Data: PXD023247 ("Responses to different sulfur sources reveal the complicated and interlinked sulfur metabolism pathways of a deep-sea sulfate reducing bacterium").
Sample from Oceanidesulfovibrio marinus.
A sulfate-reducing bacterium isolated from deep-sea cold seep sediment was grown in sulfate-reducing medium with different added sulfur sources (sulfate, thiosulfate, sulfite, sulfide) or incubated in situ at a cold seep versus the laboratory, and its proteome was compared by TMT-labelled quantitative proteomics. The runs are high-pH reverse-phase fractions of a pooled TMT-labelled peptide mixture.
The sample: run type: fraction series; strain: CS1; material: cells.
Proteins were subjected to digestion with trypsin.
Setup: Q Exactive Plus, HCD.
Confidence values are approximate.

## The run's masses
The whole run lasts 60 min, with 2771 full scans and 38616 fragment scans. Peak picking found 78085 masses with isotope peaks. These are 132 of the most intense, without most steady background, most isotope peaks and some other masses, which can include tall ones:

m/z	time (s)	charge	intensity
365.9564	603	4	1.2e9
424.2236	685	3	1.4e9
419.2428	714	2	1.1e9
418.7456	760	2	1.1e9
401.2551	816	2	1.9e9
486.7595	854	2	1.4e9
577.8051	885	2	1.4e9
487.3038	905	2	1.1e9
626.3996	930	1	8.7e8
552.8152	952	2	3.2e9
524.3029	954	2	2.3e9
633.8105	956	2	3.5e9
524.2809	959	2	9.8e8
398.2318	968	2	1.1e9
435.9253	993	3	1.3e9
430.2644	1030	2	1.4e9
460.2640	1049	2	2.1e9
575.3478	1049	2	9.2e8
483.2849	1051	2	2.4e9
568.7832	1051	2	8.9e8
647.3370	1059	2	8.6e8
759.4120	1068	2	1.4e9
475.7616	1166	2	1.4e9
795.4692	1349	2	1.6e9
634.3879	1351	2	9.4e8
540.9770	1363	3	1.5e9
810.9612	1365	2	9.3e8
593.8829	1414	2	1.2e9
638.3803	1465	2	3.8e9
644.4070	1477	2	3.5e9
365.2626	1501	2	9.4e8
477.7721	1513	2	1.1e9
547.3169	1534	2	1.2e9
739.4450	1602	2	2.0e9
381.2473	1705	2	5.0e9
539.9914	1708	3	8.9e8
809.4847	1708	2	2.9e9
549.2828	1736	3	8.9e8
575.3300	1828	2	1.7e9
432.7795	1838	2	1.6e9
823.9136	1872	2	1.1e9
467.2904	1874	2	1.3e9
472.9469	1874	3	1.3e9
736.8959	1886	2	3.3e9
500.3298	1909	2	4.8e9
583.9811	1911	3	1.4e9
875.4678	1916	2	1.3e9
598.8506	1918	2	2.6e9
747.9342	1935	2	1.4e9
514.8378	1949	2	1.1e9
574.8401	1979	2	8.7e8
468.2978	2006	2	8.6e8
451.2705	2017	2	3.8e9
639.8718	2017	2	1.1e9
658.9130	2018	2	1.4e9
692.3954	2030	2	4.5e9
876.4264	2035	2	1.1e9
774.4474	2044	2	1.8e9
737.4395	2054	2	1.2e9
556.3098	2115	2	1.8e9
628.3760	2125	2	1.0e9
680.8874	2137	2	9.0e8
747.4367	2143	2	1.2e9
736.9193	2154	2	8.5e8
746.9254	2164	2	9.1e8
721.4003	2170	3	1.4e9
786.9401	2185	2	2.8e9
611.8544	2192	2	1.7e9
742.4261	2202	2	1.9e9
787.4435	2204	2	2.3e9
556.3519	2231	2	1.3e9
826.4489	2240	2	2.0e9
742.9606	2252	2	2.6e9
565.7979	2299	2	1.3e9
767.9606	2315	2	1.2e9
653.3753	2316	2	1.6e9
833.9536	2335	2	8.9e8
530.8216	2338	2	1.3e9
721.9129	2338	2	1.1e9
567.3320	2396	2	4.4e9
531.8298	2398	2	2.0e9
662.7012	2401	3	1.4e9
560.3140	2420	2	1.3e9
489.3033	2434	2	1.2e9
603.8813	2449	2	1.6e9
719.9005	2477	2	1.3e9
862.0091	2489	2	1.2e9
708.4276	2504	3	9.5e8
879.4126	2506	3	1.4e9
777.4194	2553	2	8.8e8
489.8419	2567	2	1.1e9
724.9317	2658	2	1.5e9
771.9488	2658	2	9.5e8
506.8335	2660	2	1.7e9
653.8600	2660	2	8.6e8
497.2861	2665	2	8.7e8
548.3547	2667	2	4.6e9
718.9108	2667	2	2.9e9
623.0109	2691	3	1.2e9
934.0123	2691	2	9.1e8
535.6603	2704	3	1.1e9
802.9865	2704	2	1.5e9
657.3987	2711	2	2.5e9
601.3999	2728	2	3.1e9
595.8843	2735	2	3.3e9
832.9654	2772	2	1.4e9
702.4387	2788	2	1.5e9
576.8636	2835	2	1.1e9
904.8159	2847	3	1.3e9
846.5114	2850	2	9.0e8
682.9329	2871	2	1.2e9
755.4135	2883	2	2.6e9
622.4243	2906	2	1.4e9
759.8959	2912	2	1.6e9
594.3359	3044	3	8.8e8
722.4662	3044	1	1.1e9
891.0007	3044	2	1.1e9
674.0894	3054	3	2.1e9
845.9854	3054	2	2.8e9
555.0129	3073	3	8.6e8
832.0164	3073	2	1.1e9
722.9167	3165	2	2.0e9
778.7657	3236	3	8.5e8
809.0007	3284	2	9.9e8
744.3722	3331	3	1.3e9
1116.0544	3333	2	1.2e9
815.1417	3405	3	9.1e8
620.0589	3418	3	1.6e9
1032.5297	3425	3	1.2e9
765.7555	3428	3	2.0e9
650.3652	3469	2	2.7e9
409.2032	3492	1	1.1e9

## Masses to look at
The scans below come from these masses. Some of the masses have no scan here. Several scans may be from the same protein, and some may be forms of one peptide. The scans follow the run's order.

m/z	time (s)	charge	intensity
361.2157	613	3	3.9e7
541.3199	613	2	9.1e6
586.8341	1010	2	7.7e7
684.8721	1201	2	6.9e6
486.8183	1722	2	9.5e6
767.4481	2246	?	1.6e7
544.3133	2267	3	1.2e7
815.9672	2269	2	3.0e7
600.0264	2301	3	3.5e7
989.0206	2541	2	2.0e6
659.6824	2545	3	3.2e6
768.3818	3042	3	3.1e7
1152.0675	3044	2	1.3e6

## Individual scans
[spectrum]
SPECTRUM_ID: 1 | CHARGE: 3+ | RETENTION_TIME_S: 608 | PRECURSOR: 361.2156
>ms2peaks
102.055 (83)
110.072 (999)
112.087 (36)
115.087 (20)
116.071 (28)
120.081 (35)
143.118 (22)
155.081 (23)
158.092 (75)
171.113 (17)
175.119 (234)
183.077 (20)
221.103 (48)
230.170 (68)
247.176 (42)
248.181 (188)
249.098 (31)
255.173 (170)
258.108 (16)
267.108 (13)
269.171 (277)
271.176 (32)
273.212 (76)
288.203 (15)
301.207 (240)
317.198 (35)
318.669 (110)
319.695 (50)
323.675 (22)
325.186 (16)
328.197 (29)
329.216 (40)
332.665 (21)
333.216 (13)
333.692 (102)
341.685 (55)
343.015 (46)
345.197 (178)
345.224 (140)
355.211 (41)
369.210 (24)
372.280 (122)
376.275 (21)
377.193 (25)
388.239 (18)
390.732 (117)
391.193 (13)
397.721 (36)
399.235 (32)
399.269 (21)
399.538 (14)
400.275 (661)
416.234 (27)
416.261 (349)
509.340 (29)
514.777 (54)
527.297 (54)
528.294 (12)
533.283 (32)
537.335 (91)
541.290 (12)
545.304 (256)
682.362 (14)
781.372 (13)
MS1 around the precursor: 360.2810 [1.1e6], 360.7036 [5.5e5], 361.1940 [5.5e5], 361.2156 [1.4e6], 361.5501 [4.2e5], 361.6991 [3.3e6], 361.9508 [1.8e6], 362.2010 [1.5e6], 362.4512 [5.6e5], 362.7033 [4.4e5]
Interpreted peaks: 102.055 is E immonium, 110.072 is H immonium, 112.087 is R-NH3 immonium, 143.118 is internal GL-CO, 158.092 is y1-NH3, 171.113 is internal GL, 175.119 is y1, 230.170 is intact tag, 249.098 is internal HE-H2O, 258.108 is internal EAG, 267.108 is internal HE, 269.171 is b3 2+, 271.176 is y2-NH3, 273.212 is a1, 288.203 is y2, 301.207 is b1, 328.197 is y3-NH3, 333.692 is b4 2+, 341.685 is y6 2+, 345.224 is y3, 355.211 is prec-H2O 3+, 369.210 is b5 2+, 372.280 is a2, 397.721 is b6 2+, 399.235 is y4-NH3, 400.275 is b2, 416.261 is y4, 509.340 is a3, 527.297 is y5-H2O, 537.335 is b3, 545.304 is y5, 682.362 is y6
Proposed peptide: (+229.16)-AVHEAGLR (confidence 99%)

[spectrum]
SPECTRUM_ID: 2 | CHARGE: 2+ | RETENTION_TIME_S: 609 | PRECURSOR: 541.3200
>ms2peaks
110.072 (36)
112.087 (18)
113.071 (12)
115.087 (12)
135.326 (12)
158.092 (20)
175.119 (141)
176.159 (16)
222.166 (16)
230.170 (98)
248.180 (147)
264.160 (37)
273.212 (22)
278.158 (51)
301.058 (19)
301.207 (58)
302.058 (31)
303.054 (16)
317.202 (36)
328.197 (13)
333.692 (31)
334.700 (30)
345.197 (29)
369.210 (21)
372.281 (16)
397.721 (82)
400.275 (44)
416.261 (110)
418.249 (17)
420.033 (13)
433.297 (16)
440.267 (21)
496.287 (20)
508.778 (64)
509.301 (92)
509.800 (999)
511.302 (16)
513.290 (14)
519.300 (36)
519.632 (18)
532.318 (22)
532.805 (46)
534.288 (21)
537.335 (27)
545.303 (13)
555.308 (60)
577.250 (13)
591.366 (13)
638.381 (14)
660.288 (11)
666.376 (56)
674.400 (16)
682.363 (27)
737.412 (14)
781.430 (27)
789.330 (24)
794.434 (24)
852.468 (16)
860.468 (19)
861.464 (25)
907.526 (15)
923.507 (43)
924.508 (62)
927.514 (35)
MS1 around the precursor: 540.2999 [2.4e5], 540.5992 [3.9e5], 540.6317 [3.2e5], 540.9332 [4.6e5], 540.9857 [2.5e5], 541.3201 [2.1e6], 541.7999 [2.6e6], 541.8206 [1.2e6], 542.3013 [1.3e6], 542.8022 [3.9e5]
The same neutral mass as scan 1, at another charge and at about the same time. Recurring here: scan 1's b3, b4 2+, b5 2+, b6 2+, y1, y4, y5 and y6.
Interpreted peaks: 110.072 is H immonium, 112.087 is R-NH3 immonium, 158.092 is y1-NH3, 175.119 is y1, 230.170 is intact tag, 273.212 is a1, 301.207 is b1, 328.197 is y3-NH3, 333.692 is b4 2+, 369.210 is b5 2+, 372.281 is a2, 397.721 is b6 2+, 400.275 is b2, 416.261 is y4, 532.318 is prec-H2O 2+, 532.805 is prec-NH3 2+, 537.335 is b3, 545.303 is y5, 638.381 is a4, 666.376 is b4, 682.363 is y6, 737.412 is b5, 781.430 is y7, 794.434 is b6, 907.526 is b7
Proposed peptide: (+229.16)-AVHEAGLR (confidence 99%)

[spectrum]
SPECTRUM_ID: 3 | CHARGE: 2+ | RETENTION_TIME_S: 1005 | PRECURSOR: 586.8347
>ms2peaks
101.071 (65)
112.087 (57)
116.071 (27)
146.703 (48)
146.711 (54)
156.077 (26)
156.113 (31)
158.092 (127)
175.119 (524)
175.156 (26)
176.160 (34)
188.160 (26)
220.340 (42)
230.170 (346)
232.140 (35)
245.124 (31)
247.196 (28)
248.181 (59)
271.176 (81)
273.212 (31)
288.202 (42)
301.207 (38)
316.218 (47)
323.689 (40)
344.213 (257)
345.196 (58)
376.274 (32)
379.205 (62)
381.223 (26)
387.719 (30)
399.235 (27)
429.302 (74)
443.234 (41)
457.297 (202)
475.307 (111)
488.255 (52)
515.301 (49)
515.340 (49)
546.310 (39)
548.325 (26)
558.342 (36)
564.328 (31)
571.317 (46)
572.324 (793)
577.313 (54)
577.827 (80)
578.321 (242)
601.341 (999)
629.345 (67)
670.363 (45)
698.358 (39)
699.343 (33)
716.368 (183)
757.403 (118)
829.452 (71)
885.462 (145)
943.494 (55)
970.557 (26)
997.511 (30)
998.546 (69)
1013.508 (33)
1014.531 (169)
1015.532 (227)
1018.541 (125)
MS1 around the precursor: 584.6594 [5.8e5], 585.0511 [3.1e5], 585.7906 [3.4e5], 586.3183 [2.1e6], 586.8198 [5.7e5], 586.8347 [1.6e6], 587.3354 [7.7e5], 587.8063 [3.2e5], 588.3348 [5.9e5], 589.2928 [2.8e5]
Interpreted peaks: 101.071 is Q immonium, 112.087 is R-NH3 immonium, 158.092 is y1-NH3, 175.119 is y1, 230.170 is intact tag, 271.176 is y2-NH3, 288.202 is y2, 316.218 is a1, 344.213 is b1, 399.235 is y3-NH3, 429.302 is a2, 457.297 is b2, 572.324 is b3, 577.827 is prec-H2O 2+, 578.321 is prec-NH3 2+, 601.341 is y5, 629.345 is b4, 699.343 is y6-NH3, 716.368 is y6, 757.403 is b5, 829.452 is y7, 885.462 is b6, 970.557 is a7, 998.546 is b7
Proposed peptide: (+229.16)-NLN(+0.98)GQQLR (confidence 99%)

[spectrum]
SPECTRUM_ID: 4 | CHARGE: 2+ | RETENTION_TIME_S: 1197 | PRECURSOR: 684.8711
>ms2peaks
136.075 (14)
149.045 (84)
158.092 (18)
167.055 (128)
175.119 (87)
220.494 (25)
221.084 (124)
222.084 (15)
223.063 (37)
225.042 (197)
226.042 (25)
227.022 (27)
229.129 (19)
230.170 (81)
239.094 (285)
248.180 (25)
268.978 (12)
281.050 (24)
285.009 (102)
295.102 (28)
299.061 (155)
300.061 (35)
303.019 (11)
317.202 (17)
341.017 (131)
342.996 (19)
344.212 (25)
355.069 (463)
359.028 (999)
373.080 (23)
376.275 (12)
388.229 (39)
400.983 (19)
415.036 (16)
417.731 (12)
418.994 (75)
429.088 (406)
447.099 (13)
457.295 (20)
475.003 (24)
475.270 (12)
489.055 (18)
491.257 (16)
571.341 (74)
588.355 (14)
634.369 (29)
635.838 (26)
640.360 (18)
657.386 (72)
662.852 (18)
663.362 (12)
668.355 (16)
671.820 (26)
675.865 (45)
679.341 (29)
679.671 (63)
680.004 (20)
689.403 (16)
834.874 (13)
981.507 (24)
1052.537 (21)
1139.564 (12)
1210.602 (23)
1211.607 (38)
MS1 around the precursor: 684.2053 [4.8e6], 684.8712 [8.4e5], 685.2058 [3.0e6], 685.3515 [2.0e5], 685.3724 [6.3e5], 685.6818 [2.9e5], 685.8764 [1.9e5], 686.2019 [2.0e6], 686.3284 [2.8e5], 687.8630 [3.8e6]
Interpreted peaks: 136.075 is Y immonium, 158.092 is y1-NH3, 175.119 is y1, 229.129 is y2-NH3, 230.170 is intact tag, 317.202 is b1, 388.229 is y4, 475.270 is b3, 588.355 is b4, 675.865 is prec-H2O 2+, 689.403 is b5, 981.507 is b7, 1052.537 is b8
Proposed peptide: (+229.16)-SGTLTYEAAAR (confidence 90%)

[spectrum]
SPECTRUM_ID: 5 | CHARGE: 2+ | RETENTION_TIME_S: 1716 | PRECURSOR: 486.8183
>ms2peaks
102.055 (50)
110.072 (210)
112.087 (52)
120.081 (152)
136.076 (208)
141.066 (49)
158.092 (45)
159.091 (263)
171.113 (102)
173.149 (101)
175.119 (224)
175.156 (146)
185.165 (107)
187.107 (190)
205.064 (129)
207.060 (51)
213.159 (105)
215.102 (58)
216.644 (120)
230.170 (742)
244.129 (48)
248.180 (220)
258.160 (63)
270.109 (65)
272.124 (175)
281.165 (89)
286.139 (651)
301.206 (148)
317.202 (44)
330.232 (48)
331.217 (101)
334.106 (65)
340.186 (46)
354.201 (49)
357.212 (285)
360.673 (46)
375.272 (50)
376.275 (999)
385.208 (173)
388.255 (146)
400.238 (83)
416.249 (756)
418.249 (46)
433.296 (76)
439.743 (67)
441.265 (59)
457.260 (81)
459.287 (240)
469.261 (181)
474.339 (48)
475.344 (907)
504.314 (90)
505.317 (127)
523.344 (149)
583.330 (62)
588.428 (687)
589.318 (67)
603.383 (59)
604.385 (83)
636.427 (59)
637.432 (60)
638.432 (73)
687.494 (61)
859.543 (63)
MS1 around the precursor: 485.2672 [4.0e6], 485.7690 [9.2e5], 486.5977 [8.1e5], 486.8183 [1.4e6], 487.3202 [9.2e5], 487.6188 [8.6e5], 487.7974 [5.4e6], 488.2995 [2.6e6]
Interpreted peaks: 171.113 is b2, 230.170 is intact tag, 272.124 is internal GDV, 286.139 is b3, 357.212 is a4, 376.275 is y1, 385.208 is b4, 475.344 is y2, 588.428 is y3, 687.494 is y4, 859.543 is y6
Proposed peptide: LGDVLVK(+229.16) (confidence 99%)

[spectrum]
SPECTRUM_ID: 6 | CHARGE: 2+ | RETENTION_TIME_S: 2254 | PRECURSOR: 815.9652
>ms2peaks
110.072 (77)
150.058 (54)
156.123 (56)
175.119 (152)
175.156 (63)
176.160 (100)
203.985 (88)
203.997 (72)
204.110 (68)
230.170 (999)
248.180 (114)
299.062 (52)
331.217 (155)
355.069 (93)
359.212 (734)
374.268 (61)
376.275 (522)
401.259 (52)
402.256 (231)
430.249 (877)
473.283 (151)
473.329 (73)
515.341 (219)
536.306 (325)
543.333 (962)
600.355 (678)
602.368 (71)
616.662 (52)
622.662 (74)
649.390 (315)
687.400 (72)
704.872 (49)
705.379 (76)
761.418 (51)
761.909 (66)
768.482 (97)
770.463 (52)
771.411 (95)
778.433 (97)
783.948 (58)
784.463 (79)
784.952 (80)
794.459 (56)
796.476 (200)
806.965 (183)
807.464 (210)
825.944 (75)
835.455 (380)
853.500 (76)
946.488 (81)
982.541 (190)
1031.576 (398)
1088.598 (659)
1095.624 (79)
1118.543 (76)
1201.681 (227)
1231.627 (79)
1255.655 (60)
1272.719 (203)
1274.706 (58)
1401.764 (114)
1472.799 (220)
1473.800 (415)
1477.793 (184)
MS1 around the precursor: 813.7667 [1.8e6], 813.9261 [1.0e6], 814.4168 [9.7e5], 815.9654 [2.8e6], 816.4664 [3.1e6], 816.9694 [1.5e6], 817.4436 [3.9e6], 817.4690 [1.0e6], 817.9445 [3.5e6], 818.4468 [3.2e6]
Interpreted peaks: 230.170 is intact tag, 331.217 is a1, 359.212 is b1, 376.275 is y1, 402.256 is a2, 430.249 is b2, 515.341 is a3, 536.306 is y2, 543.333 is b3, 600.355 is b4, 649.390 is y3, 768.482 is a6, 778.433 is y4, 796.476 is b6, 806.965 is prec-H2O 2+, 807.464 is prec-H2O 2+ 13C, 835.455 is y5, 853.500 is b7, 982.541 is b8, 1031.576 is y7, 1088.598 is y8, 1095.624 is b9, 1201.681 is y9, 1255.655 is b10, 1272.719 is y10
Proposed peptide: (+229.16)-EALGPVGELC(+57.02)K(+229.16) (confidence 99%)

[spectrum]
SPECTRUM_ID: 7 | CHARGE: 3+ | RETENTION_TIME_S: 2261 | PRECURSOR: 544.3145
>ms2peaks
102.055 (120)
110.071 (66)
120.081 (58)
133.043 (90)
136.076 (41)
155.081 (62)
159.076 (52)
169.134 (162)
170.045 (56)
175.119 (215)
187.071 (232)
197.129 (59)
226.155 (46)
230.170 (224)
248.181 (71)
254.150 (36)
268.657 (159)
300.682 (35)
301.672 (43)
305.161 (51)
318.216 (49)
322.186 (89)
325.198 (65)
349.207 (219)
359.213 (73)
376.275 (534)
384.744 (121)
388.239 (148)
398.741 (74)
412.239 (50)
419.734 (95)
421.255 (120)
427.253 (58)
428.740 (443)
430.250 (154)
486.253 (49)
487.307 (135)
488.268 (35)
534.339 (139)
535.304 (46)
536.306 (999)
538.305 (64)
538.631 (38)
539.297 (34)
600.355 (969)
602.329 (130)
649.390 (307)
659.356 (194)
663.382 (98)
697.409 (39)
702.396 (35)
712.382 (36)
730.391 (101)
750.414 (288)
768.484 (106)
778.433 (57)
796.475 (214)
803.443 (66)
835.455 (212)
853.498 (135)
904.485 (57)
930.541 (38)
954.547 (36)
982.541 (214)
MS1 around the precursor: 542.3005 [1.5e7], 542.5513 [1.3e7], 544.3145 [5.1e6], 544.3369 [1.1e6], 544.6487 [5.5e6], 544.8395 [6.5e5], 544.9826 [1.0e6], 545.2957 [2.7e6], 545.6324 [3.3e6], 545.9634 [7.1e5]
The same neutral mass as scan 6, at another charge and at about the same time. Shared peaks include that scan's b6, b7, b8, y1, y2, y3, y4 and y5.
Interpreted peaks: 102.055 is E immonium, 133.043 is C(cam) immonium, 155.081 is internal GP, 159.076 is internal GE-CO, 169.134 is internal PV-CO, 187.071 is internal GE, 197.129 is internal PV, 230.170 is intact tag, 254.150 is internal GPV, 268.657 is y2 2+, 325.198 is y3 2+, 359.213 is b1, 376.275 is y1, 412.239 is b2-H2O, 430.250 is b2, 536.306 is y2, 538.305 is prec-H2O 3+, 538.631 is prec-NH3 3+, 600.355 is b4, 649.390 is y3, 697.409 is b5, 768.484 is a6, 778.433 is y4, 796.475 is b6, 835.455 is y5, 853.498 is b7, 954.547 is a8, 982.541 is b8
Proposed peptide: (+229.16)-EALGPVGELC(+57.02)K(+229.16) (confidence 99%)

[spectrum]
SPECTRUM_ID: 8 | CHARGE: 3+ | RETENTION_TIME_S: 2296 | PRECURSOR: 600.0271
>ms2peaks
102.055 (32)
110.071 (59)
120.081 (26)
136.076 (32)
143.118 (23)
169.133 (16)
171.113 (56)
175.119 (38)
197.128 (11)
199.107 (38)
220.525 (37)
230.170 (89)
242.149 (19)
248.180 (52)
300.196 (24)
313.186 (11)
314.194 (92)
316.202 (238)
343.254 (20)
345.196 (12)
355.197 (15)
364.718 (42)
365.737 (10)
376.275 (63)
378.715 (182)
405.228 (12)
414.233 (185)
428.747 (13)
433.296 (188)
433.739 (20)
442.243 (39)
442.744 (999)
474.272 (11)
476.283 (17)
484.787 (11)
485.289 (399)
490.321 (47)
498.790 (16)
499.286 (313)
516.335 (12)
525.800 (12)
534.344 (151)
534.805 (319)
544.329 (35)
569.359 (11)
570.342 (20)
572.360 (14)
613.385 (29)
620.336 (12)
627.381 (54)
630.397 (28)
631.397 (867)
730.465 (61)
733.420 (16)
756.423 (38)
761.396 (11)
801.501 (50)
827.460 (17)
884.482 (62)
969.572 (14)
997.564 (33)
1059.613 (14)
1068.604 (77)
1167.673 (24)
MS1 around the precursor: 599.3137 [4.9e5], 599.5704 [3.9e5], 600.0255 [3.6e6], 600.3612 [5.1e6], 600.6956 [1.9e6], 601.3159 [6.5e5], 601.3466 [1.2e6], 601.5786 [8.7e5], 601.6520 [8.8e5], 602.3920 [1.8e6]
Interpreted peaks: 102.055 is E immonium, 110.071 is H immonium, 120.081 is F immonium, 143.118 is internal GI-CO, 169.133 is internal VP-CO, 171.113 is internal GI, 197.128 is internal VP, 199.107 is internal PT, 230.170 is intact tag, 242.149 is internal AGI, 313.186 is internal AGIA, 314.194 is b3 2+, 316.202 is y4 2+, 343.254 is b1, 355.197 is internal VPTG, 365.737 is y5 2+, 376.275 is y1, 378.715 is b4 2+, 405.228 is b5-H2O 2+, 414.233 is b5 2+, 433.296 is y2, 433.739 is b6-H2O 2+, 442.744 is b6 2+, 490.321 is b2, 499.286 is b7 2+, 516.335 is y3-H2O, 525.800 is b8-H2O 2+, 534.344 is y3, 534.805 is b8 2+, 613.385 is y4-H2O, 627.381 is b3, 631.397 is y4, 730.465 is y5, 756.423 is b4, 801.501 is y6, 827.460 is b5, 884.482 is b6, 969.572 is a7, 997.564 is b7, 1068.604 is b8, 1167.673 is b9
Proposed peptide: (+229.16)-LFHEAGIAVPTGK(+229.16) (confidence 99%)

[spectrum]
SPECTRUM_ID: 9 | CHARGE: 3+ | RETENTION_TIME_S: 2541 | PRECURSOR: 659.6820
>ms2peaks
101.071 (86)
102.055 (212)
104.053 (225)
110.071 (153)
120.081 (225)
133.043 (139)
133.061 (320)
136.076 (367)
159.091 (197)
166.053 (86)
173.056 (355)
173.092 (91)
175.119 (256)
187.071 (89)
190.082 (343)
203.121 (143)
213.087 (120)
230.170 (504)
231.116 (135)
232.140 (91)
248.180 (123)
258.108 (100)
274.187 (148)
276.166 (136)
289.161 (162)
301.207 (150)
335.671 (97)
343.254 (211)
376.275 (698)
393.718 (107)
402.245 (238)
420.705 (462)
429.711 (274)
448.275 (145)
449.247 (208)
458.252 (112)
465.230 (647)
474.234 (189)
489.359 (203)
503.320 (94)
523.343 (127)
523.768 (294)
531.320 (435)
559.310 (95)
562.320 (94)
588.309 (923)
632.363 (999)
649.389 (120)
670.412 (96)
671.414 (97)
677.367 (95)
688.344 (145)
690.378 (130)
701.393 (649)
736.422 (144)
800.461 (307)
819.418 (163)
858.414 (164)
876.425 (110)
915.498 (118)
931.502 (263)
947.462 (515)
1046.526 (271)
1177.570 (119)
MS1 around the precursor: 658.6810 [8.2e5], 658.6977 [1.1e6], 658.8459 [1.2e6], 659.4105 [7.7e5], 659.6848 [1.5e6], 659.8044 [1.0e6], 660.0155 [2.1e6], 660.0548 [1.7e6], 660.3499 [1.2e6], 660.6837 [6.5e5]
Interpreted peaks: 102.055 is E immonium, 104.053 is M immonium, 175.119 is y1, 230.170 is intact tag, 232.140 is y2, 289.161 is y3, 402.245 is y4, 458.252 is b2, 588.309 is y6, 688.344 is b4, 701.393 is y7, 800.461 is y8, 858.414 is b6-H2O, 876.425 is b6, 931.502 is y9, 947.462 is b7, 1046.526 is b8, 1177.570 is b9
Proposed peptide: (+229.16)-NNTETSAVMVIGEIGGR (confidence 99%)
Probably mixed in: (+229.16)-AFNQEPDAC(+57.02)WEC(+57.02)YSC(+57.02)IK(+229.16) (4+, m/z 659.81): 376.275 is y1, 448.275 is b2, 489.359 is y2, 562.320 is b3, 649.389 is y3, 690.378 is b4, 736.422 is y4, 819.418 is b5

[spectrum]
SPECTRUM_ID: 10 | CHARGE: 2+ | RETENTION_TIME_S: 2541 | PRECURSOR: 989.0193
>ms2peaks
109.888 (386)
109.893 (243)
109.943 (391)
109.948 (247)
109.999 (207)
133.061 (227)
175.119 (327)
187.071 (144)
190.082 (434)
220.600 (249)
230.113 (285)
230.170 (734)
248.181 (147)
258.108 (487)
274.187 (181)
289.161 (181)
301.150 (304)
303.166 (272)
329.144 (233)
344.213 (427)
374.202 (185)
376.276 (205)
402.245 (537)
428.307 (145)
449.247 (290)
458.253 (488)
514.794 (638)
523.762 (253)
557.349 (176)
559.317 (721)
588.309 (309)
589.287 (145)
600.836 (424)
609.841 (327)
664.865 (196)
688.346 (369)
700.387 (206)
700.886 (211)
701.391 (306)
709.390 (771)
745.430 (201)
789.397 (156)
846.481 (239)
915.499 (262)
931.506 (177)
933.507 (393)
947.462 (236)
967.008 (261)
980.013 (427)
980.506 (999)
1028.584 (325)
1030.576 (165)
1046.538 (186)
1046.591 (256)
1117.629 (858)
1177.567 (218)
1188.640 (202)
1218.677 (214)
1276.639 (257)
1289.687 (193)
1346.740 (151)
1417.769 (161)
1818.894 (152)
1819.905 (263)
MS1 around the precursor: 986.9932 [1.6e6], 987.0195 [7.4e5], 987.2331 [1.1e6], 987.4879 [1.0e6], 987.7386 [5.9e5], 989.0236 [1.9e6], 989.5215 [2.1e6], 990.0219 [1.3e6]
Same neutral mass as scan 9, at another charge and at about the same time. The peaks in common include scan 9's b8, b9, y1, y3, y4, y6, y7 and y9.
Interpreted peaks: 175.119 is y1, 230.170 is intact tag, 289.161 is y3, 344.213 is b1, 402.245 is y4, 458.253 is b2, 588.309 is y6, 688.346 is b4, 701.391 is y7, 789.397 is b5, 931.506 is y9, 947.462 is b7, 980.013 is prec-H2O 2+, 980.506 is prec-NH3 2+, 1030.576 is y10, 1046.538 is b8, 1177.567 is b9, 1188.640 is y12, 1276.639 is b10, 1289.687 is y13
Proposed peptide: (+229.16)-NNTETSAVMVIGEIGGR (confidence 99%)

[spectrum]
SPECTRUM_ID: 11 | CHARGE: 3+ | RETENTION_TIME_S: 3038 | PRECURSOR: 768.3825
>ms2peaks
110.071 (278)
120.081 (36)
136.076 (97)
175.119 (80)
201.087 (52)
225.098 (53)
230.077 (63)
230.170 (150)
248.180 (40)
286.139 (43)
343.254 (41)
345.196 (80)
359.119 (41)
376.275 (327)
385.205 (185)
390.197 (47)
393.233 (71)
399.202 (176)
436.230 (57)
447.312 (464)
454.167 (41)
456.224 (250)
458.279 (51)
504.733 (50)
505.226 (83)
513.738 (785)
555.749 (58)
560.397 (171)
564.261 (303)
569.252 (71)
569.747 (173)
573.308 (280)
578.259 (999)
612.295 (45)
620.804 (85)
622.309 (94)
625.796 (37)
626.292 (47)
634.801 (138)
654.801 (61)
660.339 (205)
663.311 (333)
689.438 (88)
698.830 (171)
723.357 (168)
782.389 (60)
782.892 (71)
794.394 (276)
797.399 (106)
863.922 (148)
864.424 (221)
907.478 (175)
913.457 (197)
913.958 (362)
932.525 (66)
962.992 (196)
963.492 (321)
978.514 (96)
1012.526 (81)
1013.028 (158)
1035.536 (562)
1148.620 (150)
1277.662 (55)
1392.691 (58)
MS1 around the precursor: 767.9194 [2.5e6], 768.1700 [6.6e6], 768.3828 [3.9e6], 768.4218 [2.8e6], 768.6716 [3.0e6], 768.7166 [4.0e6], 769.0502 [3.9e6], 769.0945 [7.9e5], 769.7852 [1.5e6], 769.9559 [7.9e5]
Interpreted peaks: 110.071 is H immonium, 120.081 is F immonium, 175.119 is y1, 225.098 is internal SH, 230.077 is internal ND, 230.170 is intact tag, 343.254 is b1, 359.119 is internal NDE, 390.197 is b5-H2O 2+, 399.202 is b5 2+, 436.230 is y3, 454.167 is internal DSHN, 456.224 is b6 2+, 458.279 is b2, 504.733 is b7-H2O 2+, 505.226 is b7-NH3 2+, 513.738 is b7 2+, 569.252 is b8-H2O 2+, 569.747 is b8-NH3 2+, 573.308 is b3, 578.259 is b8 2+, 622.309 is y4, 625.796 is b9-H2O 2+, 626.292 is b9-NH3 2+, 634.801 is b9 2+, 654.801 is b10-NH3 2+, 660.339 is b4, 663.311 is b10 2+, 698.830 is b11 2+, 723.357 is y5, 794.394 is y6, 797.399 is b5, 907.478 is y7, 978.514 is y8, 1035.536 is y9, 1148.620 is y10, 1277.662 is y11, 1392.691 is y12
Proposed peptide: (+229.16)-LDDSHNDEIGALATWFNR (confidence 99%)

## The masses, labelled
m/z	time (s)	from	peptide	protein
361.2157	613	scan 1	(+229.16)-AVHEAGLR	sucD
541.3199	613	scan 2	(+229.16)-AVHEAGLR	sucD
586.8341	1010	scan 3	(+229.16)-NLN(+0.98)GQQLR	HAMP domain-containing protein (A0ABX6NGQ5)
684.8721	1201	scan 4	(+229.16)-SGTLTYEAAAR	sucD
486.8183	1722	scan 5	LGDVLVK(+229.16)	NAD(P)/FAD-dependent oxidoreductase (A0ABX6NHQ2)
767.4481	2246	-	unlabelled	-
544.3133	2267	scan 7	(+229.16)-EALGPVGELC(+57.02)K(+229.16)	NAD(P)/FAD-dependent oxidoreductase (A0ABX6NHQ2)
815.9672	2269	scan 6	(+229.16)-EALGPVGELC(+57.02)K(+229.16)	NAD(P)/FAD-dependent oxidoreductase (A0ABX6NHQ2)
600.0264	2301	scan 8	(+229.16)-LFHEAGIAVPTGK(+229.16)	sucD
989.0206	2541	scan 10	(+229.16)-NNTETSAVMVIGEIGGR	sucD
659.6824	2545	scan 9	(+229.16)-NNTETSAVMVIGEIGGR	sucD
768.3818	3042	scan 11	(+229.16)-LDDSHNDEIGALATWFNR	HAMP domain-containing protein (A0ABX6NGQ5)
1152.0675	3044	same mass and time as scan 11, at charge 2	(+229.16)-LDDSHNDEIGALATWFNR	HAMP domain-containing protein (A0ABX6NGQ5)

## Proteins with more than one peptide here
- Scans 1, 2, 4, 8, 9 and 10: 4 peptides of Succinate--CoA ligase subunit alpha (sucD, A0ABX6NCH4). These scans cover residues 11-23, 541-548, 584-594 and 627-643 of its 720 residues.
- Scans 3 and 11: 2 peptides of HAMP domain-containing protein (E8L03_08065, A0ABX6NGQ5). These scans cover residues 114-121 and 371-388 of its 808 residues.
- Scans 5, 6 and 7: 2 peptides of NAD(P)/FAD-dependent oxidoreductase (E8L03_09440, A0ABX6NHQ2). These scans cover residues 71-81 and 162-168 of its 218 residues.